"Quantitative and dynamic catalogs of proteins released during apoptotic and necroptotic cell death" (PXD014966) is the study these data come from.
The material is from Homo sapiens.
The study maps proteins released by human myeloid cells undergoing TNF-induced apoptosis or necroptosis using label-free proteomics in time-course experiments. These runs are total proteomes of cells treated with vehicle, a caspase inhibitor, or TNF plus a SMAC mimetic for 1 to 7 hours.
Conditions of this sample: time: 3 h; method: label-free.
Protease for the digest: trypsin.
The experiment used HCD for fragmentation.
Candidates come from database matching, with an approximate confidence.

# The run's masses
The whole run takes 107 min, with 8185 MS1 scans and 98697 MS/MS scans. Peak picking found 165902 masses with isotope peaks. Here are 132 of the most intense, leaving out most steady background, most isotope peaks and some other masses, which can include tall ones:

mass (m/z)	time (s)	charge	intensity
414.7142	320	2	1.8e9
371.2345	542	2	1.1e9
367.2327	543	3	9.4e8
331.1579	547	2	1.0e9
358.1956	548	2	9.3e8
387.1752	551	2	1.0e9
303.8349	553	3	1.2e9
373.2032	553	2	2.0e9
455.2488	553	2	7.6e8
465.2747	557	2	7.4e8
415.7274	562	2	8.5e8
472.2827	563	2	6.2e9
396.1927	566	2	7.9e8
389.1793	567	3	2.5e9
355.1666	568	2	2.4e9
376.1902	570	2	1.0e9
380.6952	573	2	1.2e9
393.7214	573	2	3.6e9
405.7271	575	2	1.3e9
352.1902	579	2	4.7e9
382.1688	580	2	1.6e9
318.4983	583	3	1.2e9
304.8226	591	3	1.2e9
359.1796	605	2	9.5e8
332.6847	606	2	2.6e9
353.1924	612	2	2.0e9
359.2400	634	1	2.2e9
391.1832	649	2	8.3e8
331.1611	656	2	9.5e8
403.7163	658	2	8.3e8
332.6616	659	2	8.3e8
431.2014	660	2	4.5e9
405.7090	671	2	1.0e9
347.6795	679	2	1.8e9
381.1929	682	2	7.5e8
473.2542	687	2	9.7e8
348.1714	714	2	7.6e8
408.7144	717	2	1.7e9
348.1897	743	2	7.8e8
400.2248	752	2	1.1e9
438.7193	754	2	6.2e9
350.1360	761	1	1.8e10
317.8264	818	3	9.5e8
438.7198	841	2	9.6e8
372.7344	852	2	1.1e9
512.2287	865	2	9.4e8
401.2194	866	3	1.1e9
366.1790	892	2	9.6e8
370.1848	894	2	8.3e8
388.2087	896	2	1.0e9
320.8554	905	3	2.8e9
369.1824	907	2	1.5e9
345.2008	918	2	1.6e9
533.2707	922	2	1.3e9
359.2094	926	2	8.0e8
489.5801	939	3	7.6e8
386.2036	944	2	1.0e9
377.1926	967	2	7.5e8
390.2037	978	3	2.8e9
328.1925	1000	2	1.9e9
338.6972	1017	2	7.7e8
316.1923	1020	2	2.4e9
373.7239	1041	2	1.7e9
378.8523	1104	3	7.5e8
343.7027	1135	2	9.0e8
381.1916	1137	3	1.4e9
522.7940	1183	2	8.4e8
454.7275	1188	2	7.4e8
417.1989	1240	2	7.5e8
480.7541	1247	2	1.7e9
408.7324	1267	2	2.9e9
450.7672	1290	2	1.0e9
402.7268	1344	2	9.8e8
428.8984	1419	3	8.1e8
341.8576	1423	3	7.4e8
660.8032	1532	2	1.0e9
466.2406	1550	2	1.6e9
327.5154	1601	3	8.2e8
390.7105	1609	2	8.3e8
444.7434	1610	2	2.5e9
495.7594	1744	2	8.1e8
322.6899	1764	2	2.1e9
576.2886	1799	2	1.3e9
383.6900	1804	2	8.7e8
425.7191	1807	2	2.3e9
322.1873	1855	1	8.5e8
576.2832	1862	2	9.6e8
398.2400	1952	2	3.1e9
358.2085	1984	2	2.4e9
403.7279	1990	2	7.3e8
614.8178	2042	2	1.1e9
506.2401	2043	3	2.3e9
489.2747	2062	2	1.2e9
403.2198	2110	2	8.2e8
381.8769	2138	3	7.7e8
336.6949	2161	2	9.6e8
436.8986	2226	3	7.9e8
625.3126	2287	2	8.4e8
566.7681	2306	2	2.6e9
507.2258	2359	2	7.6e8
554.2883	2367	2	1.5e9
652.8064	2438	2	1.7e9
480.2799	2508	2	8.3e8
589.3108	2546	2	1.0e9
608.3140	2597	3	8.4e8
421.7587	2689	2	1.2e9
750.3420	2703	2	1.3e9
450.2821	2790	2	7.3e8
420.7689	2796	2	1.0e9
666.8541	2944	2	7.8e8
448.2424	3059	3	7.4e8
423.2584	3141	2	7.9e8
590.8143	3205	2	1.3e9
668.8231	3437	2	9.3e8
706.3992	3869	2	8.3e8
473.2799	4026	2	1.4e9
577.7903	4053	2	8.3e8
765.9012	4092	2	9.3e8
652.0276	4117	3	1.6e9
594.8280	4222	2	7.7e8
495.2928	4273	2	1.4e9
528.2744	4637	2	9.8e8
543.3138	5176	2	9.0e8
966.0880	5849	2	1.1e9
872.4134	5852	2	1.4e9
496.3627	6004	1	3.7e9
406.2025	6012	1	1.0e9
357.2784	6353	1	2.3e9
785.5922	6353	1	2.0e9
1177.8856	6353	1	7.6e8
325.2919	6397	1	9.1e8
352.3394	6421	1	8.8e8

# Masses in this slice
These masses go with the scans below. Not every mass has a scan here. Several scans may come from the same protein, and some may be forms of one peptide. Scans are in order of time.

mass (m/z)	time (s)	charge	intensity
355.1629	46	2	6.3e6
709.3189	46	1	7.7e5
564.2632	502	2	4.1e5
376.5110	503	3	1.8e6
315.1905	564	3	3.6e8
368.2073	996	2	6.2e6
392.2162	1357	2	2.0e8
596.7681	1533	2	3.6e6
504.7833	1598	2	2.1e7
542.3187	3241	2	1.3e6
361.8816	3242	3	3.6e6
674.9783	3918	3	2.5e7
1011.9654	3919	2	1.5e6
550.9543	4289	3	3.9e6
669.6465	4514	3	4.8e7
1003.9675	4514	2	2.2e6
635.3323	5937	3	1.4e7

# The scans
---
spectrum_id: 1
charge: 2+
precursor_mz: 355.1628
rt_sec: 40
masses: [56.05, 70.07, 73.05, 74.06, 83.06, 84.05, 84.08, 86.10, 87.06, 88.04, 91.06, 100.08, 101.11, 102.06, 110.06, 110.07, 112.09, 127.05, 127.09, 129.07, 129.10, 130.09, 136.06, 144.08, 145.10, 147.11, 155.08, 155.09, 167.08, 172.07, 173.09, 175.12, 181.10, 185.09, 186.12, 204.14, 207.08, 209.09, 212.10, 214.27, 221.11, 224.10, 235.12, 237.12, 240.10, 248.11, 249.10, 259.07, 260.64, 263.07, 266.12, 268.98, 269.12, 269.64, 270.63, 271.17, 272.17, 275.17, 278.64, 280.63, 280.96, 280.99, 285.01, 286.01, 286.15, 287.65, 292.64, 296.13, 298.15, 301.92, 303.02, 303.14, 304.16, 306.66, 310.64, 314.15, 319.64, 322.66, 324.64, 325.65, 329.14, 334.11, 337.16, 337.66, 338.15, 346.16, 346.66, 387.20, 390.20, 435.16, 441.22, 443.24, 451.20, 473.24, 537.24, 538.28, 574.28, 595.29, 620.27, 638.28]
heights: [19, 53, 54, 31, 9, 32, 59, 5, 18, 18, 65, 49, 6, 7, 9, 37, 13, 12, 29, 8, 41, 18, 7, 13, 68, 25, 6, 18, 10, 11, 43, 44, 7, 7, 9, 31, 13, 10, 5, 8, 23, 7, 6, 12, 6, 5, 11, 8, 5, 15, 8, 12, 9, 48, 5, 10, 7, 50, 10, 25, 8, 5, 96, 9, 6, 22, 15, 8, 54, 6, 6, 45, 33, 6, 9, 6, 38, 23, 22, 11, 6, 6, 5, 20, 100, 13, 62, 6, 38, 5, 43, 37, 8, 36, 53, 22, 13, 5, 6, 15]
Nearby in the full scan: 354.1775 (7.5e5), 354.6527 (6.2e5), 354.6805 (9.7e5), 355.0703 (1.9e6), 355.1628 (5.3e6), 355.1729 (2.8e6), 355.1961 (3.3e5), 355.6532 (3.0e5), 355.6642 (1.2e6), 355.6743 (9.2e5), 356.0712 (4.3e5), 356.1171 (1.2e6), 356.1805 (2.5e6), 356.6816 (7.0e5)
Interpreted peaks: 74.06 -> imm T, 84.08 -> imm K-NH3, 88.04 -> imm D, 101.11 -> imm K, 129.10 -> y1-H2O, 130.09 -> y1-NH3, 145.10 -> a2, 147.11 -> y1, 155.08 -> b2-H2O, 173.09 -> b2, 186.12 -> y2-H2O, 204.14 -> y2, 237.12 -> y5-CH4SO^2+, 269.12 -> y5^2+, 275.17 -> y3, 287.65 -> y6-CH4SO^2+, 310.64 -> y6-H2O^2+, 319.64 -> y6^2+, 334.11 -> int(M[+15.9949]DA), 346.16 -> p-H2O^2+, 390.20 -> y4, 435.16 -> b4, 473.24 -> y5-CH4SO, 537.24 -> y5, 574.28 -> y6-CH4SO, 620.27 -> y6-H2O, 638.28 -> y6
Peptide matches:
1) ATM[+15.9949]DAGK | near certain
Source protein: Adenylate kinase 2, mitochondrial (AK2, P54819)

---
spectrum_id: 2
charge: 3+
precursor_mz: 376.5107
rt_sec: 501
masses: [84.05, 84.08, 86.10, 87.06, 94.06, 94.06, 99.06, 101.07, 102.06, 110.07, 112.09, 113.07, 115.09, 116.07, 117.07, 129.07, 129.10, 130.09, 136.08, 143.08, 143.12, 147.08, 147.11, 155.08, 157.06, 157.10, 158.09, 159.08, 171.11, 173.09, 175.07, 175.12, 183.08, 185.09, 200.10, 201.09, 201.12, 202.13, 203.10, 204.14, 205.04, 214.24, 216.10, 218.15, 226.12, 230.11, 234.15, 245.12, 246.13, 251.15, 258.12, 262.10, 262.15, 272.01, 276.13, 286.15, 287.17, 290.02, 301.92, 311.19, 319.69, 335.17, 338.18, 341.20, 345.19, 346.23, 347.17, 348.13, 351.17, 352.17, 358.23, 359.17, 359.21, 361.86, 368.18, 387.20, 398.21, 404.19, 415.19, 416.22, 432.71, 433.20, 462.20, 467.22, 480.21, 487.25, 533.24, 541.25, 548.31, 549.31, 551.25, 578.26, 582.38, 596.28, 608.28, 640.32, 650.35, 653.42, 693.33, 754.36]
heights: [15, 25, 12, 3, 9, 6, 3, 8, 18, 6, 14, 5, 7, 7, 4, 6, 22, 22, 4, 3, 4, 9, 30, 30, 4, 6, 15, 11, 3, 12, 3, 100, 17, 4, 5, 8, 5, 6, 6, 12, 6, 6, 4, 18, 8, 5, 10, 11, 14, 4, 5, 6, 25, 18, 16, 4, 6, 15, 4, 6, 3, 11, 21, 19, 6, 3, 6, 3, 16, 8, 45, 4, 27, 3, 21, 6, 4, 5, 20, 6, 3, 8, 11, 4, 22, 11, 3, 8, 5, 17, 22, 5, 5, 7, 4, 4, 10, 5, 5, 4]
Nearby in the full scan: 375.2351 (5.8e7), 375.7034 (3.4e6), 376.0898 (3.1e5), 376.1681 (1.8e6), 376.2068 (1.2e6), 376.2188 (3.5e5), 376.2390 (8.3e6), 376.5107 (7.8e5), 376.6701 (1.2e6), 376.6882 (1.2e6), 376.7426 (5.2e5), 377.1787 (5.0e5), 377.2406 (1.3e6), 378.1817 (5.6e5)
Interpreted peaks: 84.05 -> imm Q-NH3, 87.06 -> imm N, 101.07 -> imm Q, 110.07 -> imm H, 112.09 -> imm R-NH3, 147.08 -> a2, 157.06 -> b2-H2O, 158.09 -> y1-NH3, 175.07 -> b2, 175.12 -> y1, 404.19 -> y3, 432.71 -> y7-H2O^2+, 433.20 -> y7-NH3^2+, 541.25 -> y4, 640.32 -> y5, 754.36 -> y6
Peptide matches:
1) SSAQNVHNDR | near certain
Source protein: Katanin p60 ATPase-containing subunit A1 (KATNA1, O75449)

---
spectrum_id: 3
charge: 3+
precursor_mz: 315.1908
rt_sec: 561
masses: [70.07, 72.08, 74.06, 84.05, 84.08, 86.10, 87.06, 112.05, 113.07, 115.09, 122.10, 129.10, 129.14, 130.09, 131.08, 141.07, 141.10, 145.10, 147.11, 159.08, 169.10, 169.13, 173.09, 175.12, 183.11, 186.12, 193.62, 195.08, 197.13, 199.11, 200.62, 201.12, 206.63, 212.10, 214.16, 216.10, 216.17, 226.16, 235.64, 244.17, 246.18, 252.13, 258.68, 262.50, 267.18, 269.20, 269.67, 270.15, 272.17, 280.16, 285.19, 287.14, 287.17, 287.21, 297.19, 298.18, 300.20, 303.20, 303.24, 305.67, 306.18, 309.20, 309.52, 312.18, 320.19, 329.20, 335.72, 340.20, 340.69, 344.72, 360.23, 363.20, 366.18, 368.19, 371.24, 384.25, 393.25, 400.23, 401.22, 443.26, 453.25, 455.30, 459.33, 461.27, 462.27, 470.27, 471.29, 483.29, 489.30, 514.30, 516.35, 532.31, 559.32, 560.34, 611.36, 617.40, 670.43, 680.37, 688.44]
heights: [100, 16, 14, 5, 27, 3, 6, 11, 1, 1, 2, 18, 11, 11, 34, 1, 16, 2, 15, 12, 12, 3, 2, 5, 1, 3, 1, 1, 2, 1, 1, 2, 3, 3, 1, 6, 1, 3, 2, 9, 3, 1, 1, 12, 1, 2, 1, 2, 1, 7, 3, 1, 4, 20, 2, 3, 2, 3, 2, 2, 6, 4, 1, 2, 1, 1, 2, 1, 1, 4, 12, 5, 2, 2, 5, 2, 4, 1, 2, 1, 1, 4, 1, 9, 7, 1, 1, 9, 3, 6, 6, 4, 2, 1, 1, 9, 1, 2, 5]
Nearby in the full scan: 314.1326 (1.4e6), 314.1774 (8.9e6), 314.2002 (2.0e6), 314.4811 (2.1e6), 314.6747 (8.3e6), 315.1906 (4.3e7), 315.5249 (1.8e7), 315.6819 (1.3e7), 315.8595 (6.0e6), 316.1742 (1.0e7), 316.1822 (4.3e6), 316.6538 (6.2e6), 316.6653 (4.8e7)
Interpreted peaks: 70.07 -> imm P, 72.08 -> imm V, 74.06 -> y1^2+, 84.08 -> imm K-NH3, 129.10 -> y1-H2O, 129.14 -> a1, 130.09 -> y1-NH3, 131.08 -> int(SA-CO), 141.07 -> int(SA-H2O), 141.10 -> int(AP-CO), 145.10 -> int(AT-CO), 147.11 -> y1, 159.08 -> int(SA), 169.10 -> int(AP), 173.09 -> int(AT), 206.63 -> b4^2+, 216.10 -> int(TGG), 216.17 -> a2, 226.16 -> b2-H2O, 244.17 -> b2, 246.18 -> y2, 252.13 -> int(PAT-H2O), 270.15 -> int(PAT), 285.19 -> y3-H2O, 287.14 -> int(ATGG), 287.21 -> a3, 297.19 -> b3-H2O, 303.20 -> y3, 306.18 -> y7-H2O^2+, 312.18 -> b7-H2O^2+, 340.69 -> b8-H2O^2+, 360.23 -> y4, 443.26 -> y5-H2O, 455.30 -> a5, 461.27 -> y5, 483.29 -> b5, 514.30 -> y6-H2O, 532.31 -> y6, 611.36 -> y7-H2O, 680.37 -> b8-H2O
Peptide matches:
1) K[+28.0313]SAPATGGVK | likely
2) [+28.0313]-KSAPATGGVK | long shot
Positional isomers that this scan does not fully resolve.
Source protein: Histone H3.2 (H3C15, Q71DI3) (or a close relative)

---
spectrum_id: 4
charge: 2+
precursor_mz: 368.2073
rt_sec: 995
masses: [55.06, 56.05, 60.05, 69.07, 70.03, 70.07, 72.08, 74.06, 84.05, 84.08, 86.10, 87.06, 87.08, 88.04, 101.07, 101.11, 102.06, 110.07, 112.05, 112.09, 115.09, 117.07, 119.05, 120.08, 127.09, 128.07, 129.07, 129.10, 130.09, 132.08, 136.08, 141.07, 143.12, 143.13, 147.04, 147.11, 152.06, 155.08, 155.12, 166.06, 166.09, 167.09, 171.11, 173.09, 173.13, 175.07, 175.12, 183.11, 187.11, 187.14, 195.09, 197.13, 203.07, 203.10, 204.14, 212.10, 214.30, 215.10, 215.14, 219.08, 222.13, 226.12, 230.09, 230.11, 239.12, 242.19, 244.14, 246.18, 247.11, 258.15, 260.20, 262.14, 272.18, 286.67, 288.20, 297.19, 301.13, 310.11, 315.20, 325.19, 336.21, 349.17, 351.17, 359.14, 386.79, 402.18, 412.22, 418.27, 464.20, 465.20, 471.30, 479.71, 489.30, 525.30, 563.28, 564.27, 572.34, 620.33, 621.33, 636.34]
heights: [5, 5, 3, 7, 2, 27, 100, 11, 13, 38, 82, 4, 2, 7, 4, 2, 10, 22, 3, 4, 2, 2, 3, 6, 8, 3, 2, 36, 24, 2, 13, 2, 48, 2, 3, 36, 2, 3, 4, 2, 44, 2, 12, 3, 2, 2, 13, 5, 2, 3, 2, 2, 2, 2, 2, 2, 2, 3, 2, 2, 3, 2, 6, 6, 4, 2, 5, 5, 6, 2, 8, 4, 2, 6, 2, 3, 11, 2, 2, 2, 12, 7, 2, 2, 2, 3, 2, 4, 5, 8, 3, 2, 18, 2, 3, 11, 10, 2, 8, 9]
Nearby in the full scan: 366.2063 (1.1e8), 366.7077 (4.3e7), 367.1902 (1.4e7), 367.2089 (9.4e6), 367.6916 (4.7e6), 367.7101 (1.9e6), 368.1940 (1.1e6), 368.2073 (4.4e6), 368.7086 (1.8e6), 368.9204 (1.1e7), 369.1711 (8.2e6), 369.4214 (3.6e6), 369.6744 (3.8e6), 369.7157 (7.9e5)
Interpreted peaks: 72.08 -> imm V, 74.06 -> imm T, 84.08 -> imm K-NH3, 86.10 -> imm L/I, 101.11 -> imm K, 129.10 -> y1-H2O, 130.09 -> y1-NH3, 147.11 -> y1, 183.11 -> b2-CH4SO, 212.10 -> int(AGT-H2O), 230.11 -> int(AGT), 242.19 -> y2-H2O, 247.11 -> b2, 260.20 -> y2, 336.21 -> p-CH4SO^2+, 412.22 -> b5-CH4SO, 418.27 -> y4, 471.30 -> y5-H2O, 489.30 -> y5, 525.30 -> b6-CH4SO, 572.34 -> y6-CH4SO, 636.34 -> y6
Peptide matches:
1) VM[+15.9949]AGTLK | near certain
Source protein: Pescadillo homolog (PES1, O00541)

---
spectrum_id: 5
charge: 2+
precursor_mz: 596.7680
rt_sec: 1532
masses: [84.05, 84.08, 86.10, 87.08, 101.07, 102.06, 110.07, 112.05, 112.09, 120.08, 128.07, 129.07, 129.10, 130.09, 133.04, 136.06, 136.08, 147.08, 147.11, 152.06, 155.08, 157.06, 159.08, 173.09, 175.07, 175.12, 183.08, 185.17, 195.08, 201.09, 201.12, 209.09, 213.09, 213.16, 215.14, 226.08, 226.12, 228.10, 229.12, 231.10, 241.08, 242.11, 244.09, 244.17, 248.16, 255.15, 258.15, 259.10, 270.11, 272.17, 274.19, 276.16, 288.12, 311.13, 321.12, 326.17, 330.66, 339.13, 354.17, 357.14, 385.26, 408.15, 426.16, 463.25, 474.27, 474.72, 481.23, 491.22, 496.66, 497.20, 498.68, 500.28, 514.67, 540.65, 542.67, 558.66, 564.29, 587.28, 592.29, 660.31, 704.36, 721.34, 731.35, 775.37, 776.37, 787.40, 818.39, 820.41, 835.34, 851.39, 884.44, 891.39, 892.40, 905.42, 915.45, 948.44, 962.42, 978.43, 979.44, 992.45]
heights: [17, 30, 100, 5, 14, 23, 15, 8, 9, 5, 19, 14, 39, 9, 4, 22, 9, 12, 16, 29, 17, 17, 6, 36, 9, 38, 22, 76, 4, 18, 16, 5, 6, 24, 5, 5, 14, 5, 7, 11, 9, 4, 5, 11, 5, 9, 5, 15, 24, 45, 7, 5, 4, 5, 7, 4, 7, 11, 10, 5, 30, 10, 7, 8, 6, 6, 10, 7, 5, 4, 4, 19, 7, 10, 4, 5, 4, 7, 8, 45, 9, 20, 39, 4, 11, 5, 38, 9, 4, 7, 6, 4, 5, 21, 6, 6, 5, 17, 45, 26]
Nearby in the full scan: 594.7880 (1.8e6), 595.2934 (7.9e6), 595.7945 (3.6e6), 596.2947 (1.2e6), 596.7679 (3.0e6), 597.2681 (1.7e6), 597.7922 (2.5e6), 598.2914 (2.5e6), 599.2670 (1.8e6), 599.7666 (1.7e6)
Interpreted peaks: 84.05 -> imm E-H2O, 86.10 -> imm L/I, 102.06 -> a1, 112.09 -> imm R-NH3, 133.04 -> imm C(cam), 173.09 -> a2, 175.12 -> y1, 183.08 -> b2-H2O, 201.09 -> b2, 255.15 -> y2-NH3, 270.11 -> b3-H2O, 272.17 -> y2, 288.12 -> b3, 326.17 -> int(DLP), 330.66 -> y5^2+, 357.14 -> b4-H2O, 385.26 -> y3, 500.28 -> y4, 660.31 -> y5, 731.35 -> y6, 818.39 -> y7, 905.42 -> y8, 992.45 -> y9
Peptide matches:
1) EASSSAC[+57.0215]DLPR | near certain
Source protein: 2-aminoethanethiol dioxygenase (ADO, Q96SZ5)

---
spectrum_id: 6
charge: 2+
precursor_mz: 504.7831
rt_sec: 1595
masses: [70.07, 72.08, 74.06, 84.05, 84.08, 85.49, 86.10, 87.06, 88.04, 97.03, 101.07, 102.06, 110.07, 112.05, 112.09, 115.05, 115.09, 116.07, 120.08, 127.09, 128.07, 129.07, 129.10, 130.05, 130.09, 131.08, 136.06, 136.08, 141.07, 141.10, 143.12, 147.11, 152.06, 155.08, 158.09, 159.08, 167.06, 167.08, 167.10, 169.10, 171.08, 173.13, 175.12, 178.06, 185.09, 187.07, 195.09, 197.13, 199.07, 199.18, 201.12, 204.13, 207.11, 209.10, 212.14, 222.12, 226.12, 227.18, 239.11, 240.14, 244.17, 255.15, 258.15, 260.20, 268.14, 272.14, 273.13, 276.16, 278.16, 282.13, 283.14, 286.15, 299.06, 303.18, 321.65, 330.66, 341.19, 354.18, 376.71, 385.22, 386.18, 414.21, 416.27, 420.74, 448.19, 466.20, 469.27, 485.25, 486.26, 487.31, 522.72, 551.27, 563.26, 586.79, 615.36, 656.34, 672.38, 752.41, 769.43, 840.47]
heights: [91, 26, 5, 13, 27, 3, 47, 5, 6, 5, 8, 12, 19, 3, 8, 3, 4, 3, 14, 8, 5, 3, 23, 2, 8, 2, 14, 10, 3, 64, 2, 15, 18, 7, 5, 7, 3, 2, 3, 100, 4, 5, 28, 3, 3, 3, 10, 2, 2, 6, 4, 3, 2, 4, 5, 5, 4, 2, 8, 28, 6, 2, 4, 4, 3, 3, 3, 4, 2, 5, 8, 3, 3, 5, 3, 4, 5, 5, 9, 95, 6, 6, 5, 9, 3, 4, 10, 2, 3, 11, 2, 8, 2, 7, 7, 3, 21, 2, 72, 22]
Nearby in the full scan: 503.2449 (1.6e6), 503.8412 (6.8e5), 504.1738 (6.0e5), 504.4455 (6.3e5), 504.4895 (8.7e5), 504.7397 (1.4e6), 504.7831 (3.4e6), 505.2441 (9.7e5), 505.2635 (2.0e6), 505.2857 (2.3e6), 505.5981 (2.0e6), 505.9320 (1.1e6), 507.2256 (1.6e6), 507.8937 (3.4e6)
Interpreted peaks: 70.07 -> imm P, 84.05 -> imm Q-NH3, 86.10 -> imm L/I, 101.07 -> imm Q, 112.09 -> imm R-NH3, 127.09 -> int(PG-CO), 141.10 -> a2, 155.08 -> int(PG), 158.09 -> y1-NH3, 169.10 -> b2, 175.12 -> y1, 212.14 -> a3, 222.12 -> b3-H2O, 226.12 -> int(APG), 240.14 -> b3, 283.14 -> int(PGQ), 286.15 -> y2-NH3, 303.18 -> y2, 354.18 -> int(APGQ), 376.71 -> y7-NH3^2+, 385.22 -> y7^2+, 416.27 -> y3, 420.74 -> y8^2+, 469.27 -> y9^2+, 487.31 -> y4, 615.36 -> y5, 672.38 -> y6, 752.41 -> y7-NH3, 769.43 -> y7, 840.47 -> y8
Peptide matches:
1) APAPGQALQR | near certain
Source protein: Tryptase beta-2 (TPSB2, P20231) (or a close relative)

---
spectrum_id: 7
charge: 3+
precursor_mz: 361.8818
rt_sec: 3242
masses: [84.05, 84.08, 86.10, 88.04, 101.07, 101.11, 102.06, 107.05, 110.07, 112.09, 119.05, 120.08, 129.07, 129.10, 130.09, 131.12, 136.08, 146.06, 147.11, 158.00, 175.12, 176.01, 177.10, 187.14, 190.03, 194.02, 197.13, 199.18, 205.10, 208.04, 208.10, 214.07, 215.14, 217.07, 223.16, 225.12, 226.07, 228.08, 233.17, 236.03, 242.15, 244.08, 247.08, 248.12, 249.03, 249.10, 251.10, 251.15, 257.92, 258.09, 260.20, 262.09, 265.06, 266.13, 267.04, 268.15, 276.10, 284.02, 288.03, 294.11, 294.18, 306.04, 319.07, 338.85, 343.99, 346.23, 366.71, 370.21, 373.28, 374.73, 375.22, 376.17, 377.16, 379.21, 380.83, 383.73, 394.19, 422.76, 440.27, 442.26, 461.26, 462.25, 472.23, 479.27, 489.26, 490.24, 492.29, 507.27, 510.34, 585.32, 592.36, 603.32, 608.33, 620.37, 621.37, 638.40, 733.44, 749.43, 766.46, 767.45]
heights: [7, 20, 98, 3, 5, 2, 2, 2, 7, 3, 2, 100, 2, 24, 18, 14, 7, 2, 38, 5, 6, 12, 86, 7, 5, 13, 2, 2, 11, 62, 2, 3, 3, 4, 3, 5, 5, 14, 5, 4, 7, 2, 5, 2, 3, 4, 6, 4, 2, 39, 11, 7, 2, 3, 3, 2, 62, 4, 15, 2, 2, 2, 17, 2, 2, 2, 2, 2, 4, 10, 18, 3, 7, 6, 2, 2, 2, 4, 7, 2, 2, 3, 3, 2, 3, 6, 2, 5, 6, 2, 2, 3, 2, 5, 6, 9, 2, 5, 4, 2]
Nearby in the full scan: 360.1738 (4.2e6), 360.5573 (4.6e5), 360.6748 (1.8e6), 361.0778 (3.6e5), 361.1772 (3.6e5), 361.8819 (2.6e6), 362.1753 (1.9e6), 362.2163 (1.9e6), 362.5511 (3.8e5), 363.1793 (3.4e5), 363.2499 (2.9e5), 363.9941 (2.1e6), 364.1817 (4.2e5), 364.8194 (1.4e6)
Interpreted peaks: 84.05 -> imm Q-NH3, 84.08 -> imm K-NH3, 86.10 -> imm L/I, 101.07 -> imm Q, 101.11 -> imm K, 110.07 -> imm H, 120.08 -> imm F, 129.10 -> y1-H2O, 130.09 -> y1-NH3, 147.11 -> y1, 177.10 -> a2, 187.14 -> y3^2+, 205.10 -> b2, 223.16 -> int(HI-CO), 242.15 -> int(LQ), 251.15 -> int(HI), 260.20 -> y2, 266.13 -> int(QH), 370.21 -> int(LQQ), 373.28 -> y3, 375.22 -> y6-NH3^2+, 379.21 -> int(QHI), 383.73 -> y6^2+, 394.19 -> int(QQH), 440.27 -> y7^2+, 492.29 -> int(QHIL), 507.27 -> int(LQQH), 510.34 -> y4, 621.37 -> y5-NH3, 638.40 -> y5, 749.43 -> y6-NH3, 766.46 -> y6
Peptide matches:
1) GFLQQHILK | near certain
Source protein: E3 ubiquitin-protein ligase RNF213 (RNF213, Q63HN8)

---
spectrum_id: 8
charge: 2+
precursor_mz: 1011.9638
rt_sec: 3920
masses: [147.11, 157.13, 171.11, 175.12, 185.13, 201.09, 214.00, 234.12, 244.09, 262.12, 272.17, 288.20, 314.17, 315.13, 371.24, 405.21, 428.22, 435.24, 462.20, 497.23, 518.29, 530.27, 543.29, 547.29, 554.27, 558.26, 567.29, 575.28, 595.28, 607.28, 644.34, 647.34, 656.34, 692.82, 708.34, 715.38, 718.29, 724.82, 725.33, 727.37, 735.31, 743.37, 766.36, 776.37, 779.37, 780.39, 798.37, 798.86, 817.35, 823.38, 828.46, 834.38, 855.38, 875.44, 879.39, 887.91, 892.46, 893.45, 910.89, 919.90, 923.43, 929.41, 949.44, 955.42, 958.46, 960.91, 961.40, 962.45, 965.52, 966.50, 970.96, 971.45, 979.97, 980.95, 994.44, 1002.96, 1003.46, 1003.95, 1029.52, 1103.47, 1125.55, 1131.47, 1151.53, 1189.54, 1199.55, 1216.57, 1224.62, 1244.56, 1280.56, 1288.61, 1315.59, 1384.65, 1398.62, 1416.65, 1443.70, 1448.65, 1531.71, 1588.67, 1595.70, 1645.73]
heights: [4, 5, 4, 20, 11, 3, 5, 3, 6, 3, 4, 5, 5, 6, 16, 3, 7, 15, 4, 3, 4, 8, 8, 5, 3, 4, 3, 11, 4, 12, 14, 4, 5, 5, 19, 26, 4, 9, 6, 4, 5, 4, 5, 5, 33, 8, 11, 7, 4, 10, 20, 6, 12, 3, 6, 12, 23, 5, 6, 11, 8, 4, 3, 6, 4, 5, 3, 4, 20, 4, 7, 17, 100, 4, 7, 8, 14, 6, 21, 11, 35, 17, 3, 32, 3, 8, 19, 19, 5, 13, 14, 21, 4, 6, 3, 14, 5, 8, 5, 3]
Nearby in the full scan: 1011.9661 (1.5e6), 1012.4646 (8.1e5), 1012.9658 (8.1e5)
Interpreted peaks: 157.13 -> a2, 175.12 -> y1, 185.13 -> b2, 201.09 -> int(AE), 234.12 -> int(NF-CO), 244.09 -> int(EN), 262.12 -> int(NF), 288.20 -> y2, 314.17 -> b3, 315.13 -> int(AEN), 371.24 -> y3-CH4SO, 428.22 -> b4, 435.24 -> y3, 462.20 -> int(AENF), 543.29 -> y5-CH4SO, 547.29 -> a5, 558.26 -> b5-NH3, 575.28 -> b5, 595.28 -> y10^2+, 607.28 -> y5, 644.34 -> y6-CH4SO, 692.82 -> y12-CH4SO^2+, 708.34 -> y6, 715.38 -> y7-CH4SO, 718.29 -> b6-NH3, 724.82 -> y12^2+, 735.31 -> b6, 766.36 -> y13-CH4SO^2+, 779.37 -> y7, 798.37 -> y13^2+, 817.35 -> b7-NH3, 823.38 -> y14-CH4SO^2+, 828.46 -> y8-CH4SO, 834.38 -> b7, 855.38 -> y14^2+, 875.44 -> y8-NH3, 887.91 -> y15-CH4SO^2+, 892.46 -> y8, 910.89 -> y15-H2O^2+, 919.90 -> y15^2+, 923.43 -> y16-CH4SO^2+, 955.42 -> y16^2+, 965.52 -> y9-CH4SO, 979.97 -> p-CH4SO^2+, 1002.96 -> p-H2O^2+, 1003.46 -> p-NH3^2+, 1029.52 -> y9, 1125.55 -> y10-CH4SO, 1131.47 -> b9, 1189.54 -> y10, 1216.57 -> a10, 1224.62 -> y11-CH4SO, 1244.56 -> b10, 1288.61 -> y11, 1315.59 -> b11, 1384.65 -> y12-CH4SO, 1398.62 -> b12-H2O, 1416.65 -> b12, 1448.65 -> y12, 1531.71 -> y13-CH4SO, 1588.67 -> b14, 1595.70 -> y13
Peptide matches:
1) LAENFC[+57.0215]VC[+57.0215]HLATGDM[+15.9949]LR | near certain
Source protein: Adenylate kinase 2, mitochondrial (AK2, P54819)

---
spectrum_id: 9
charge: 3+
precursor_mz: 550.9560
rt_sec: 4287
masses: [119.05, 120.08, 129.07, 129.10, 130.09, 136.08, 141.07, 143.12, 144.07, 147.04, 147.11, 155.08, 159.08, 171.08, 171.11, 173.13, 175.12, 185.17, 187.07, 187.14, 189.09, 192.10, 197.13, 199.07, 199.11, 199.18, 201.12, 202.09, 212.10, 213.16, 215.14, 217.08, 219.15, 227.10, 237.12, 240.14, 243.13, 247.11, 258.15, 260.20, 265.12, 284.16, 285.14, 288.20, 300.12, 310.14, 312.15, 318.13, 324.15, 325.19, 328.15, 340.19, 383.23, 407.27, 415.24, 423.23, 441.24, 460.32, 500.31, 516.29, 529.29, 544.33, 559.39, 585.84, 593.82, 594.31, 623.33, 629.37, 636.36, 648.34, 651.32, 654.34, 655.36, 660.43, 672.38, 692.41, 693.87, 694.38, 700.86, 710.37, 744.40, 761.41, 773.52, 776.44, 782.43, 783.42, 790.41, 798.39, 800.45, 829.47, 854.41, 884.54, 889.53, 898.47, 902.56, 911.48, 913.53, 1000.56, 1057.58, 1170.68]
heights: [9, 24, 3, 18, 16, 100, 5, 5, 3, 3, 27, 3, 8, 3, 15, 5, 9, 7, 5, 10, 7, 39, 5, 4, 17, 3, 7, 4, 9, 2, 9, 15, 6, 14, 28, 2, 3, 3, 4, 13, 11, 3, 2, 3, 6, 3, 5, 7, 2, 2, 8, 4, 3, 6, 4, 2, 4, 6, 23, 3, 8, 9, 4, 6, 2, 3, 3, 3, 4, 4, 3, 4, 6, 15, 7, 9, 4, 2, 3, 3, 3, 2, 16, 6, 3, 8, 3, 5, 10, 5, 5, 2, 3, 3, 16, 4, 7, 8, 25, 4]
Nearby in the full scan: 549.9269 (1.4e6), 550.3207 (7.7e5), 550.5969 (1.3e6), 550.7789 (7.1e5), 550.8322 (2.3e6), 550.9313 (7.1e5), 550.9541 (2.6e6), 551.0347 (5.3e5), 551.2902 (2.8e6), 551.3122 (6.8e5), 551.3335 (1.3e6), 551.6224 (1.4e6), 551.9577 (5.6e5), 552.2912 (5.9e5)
Interpreted peaks: 120.08 -> imm F, 129.10 -> y1-H2O, 130.09 -> y1-NH3, 136.08 -> imm Y, 147.11 -> y1, 187.14 -> y3^2+, 260.20 -> y2, 460.32 -> y4, 529.29 -> y8^2+, 585.84 -> y9^2+, 761.41 -> y12^2+, 1057.58 -> y8, 1170.68 -> y9
Peptide matches:
1) EFFGLRDYYSLIK | very likely
Source protein: E3 ubiquitin-protein ligase RNF213 (RNF213, Q63HN8)
Likely interfering peptide: YTDTLGSIQQHFLK, 3+, precursor 550.95. Ions: 265.12 -> b2, 407.27 -> y3, 544.33 -> y4, 672.38 -> y5, 800.45 -> y6, 913.53 -> y7, 1000.56 -> y8

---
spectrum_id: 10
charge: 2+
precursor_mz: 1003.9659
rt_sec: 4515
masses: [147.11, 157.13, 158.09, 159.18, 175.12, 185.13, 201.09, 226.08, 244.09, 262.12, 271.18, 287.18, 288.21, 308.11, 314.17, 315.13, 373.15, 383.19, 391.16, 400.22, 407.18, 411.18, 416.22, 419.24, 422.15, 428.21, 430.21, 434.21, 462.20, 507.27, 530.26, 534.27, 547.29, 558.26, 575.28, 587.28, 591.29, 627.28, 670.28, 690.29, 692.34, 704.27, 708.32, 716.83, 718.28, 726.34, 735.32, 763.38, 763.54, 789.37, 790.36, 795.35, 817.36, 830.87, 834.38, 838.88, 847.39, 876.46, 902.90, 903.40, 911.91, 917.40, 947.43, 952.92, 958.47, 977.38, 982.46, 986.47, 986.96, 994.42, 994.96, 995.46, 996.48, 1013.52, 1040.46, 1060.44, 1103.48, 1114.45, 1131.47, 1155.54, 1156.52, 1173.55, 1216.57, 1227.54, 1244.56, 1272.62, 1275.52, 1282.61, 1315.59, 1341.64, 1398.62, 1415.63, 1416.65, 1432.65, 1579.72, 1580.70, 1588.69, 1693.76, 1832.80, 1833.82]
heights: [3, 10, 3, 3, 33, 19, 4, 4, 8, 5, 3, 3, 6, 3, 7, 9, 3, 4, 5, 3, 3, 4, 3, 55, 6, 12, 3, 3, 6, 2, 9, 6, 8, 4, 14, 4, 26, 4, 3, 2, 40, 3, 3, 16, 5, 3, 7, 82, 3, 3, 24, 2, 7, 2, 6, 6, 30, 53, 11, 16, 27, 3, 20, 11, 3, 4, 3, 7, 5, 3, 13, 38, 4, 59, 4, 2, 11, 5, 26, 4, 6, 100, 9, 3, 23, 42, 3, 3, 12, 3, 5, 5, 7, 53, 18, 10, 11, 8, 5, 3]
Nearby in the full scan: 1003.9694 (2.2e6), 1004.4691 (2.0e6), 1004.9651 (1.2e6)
Relative to scan 8, this peptide measures about 16.00 Da lighter. Shared peaks include that scan's b7, b9, b10, b11, b12, b14, y1 and y2. Moved by the same mass: scan 8's y3 to 419.24, y5 to 591.29, y6 to 692.34, y7 to 763.38, y8 to 876.46.
Interpreted peaks: 157.13 -> a2, 158.09 -> y1-NH3, 175.12 -> y1, 185.13 -> b2, 201.09 -> int(AE), 226.08 -> int(EN-H2O), 244.09 -> int(EN), 262.12 -> int(NF), 271.18 -> y2-NH3, 288.21 -> y2, 308.11 -> int(FC[+57.0215]), 314.17 -> b3, 315.13 -> int(AEN), 373.15 -> int(ENF-H2O), 391.16 -> int(ENF), 400.22 -> a4, 407.18 -> int(FC[+57.0215]V), 411.18 -> int(C[+57.0215]HL), 419.24 -> y3, 422.15 -> int(NFC[+57.0215]), 428.21 -> b4, 462.20 -> int(AENF), 507.27 -> y9^2+, 534.27 -> y4, 547.29 -> a5, 558.26 -> b5-NH3, 575.28 -> b5, 587.28 -> y10^2+, 591.29 -> y5, 692.34 -> y6, 708.32 -> y12-NH3^2+, 716.83 -> y12^2+, 718.28 -> b6-NH3, 735.32 -> b6, 763.38 -> y7, 790.36 -> y13^2+, 817.36 -> b7-NH3, 834.38 -> b7, 838.88 -> y14-NH3^2+, 847.39 -> y14^2+, 876.46 -> y8, 902.90 -> y15-H2O^2+, 903.40 -> y15-NH3^2+, 911.91 -> y15^2+, 947.43 -> y16^2+, 977.38 -> b8-NH3, 994.42 -> b8, 994.96 -> p-H2O^2+, 995.46 -> p-NH3^2+, 1013.52 -> y9, 1103.48 -> a9, 1114.45 -> b9-NH3, 1131.47 -> b9, 1155.54 -> y10-H2O, 1156.52 -> y10-NH3, 1173.55 -> y10, 1216.57 -> a10, 1227.54 -> b10-NH3, 1244.56 -> b10, 1272.62 -> y11, 1315.59 -> b11, 1398.62 -> b12-H2O, 1415.63 -> y12-NH3, 1416.65 -> b12, 1432.65 -> y12, 1579.72 -> y13, 1588.69 -> b14, 1693.76 -> y14
Peptide matches:
1) LAENFC[+57.0215]VC[+57.0215]HLATGDMLR | near certain
Source protein: Adenylate kinase 2, mitochondrial (AK2, P54819)

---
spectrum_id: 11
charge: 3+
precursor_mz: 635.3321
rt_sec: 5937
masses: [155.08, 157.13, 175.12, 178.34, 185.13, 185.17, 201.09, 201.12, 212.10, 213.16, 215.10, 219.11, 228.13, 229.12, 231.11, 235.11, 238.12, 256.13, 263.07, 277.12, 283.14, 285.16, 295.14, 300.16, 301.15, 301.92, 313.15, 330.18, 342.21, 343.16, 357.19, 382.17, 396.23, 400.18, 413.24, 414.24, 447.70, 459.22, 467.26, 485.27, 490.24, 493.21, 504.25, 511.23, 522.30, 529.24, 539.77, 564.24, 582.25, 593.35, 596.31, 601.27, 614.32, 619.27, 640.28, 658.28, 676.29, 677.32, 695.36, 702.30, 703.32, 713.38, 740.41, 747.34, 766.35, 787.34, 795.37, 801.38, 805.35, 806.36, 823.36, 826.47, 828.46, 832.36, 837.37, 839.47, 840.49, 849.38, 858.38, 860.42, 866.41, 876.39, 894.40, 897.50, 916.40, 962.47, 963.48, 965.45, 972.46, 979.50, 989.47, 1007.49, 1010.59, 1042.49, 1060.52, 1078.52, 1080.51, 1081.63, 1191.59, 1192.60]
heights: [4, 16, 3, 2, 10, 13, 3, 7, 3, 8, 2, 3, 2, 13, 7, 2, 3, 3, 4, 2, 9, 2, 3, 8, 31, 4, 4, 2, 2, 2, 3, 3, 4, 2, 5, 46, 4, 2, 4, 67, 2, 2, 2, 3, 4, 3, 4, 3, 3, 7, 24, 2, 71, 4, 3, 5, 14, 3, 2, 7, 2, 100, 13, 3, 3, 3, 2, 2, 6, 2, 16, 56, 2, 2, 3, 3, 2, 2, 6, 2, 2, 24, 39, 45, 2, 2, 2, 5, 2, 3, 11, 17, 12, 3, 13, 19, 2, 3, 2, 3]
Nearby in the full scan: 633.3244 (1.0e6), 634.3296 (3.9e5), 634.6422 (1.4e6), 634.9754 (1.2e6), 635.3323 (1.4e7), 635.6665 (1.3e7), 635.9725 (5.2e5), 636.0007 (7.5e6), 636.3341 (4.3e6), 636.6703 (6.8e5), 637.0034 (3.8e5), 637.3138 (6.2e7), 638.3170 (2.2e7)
Interpreted peaks: nothing assigned
Peptide matches: unidentified

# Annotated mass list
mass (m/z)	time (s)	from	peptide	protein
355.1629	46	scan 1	ATM[+15.9949]DAGK	AK2
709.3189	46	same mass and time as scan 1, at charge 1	ATM[+15.9949]DAGK	AK2
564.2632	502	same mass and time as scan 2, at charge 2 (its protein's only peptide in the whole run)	SSAQNVHNDR	KATNA1 (rests on one peptide)
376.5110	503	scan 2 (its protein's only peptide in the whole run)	SSAQNVHNDR	KATNA1 (rests on one peptide)
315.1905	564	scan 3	K[+28.0313]SAPATGGVK (site uncertain)	H3C15 (or a close relative)
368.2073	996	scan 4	VM[+15.9949]AGTLK	PES1
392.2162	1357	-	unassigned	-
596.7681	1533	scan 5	EASSSAC[+57.0215]DLPR	ADO
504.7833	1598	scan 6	APAPGQALQR	TPSB2 (or a close relative)
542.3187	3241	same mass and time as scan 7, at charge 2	GFLQQHILK	RNF213
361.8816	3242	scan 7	GFLQQHILK	RNF213
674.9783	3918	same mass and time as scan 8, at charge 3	LAENFC[+57.0215]VC[+57.0215]HLATGDM[+15.9949]LR	AK2
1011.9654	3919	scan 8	LAENFC[+57.0215]VC[+57.0215]HLATGDM[+15.9949]LR	AK2
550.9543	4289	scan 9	EFFGLRDYYSLIK	RNF213
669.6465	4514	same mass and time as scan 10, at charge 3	LAENFC[+57.0215]VC[+57.0215]HLATGDMLR	AK2
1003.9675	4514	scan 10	LAENFC[+57.0215]VC[+57.0215]HLATGDMLR	AK2
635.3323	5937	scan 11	unassigned	-

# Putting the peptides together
- Scans 1, 8 and 10: 2 peptides of Adenylate kinase 2, mitochondrial (AK2, P54819). These scans cover residues 35-51 and 66-72 of its 239 residues.
- Scans 7 and 9: 2 peptides of E3 ubiquitin-protein ligase RNF213 (RNF213, Q63HN8). These scans cover residues 2949-2961 and 4614-4622 of its 5207 residues.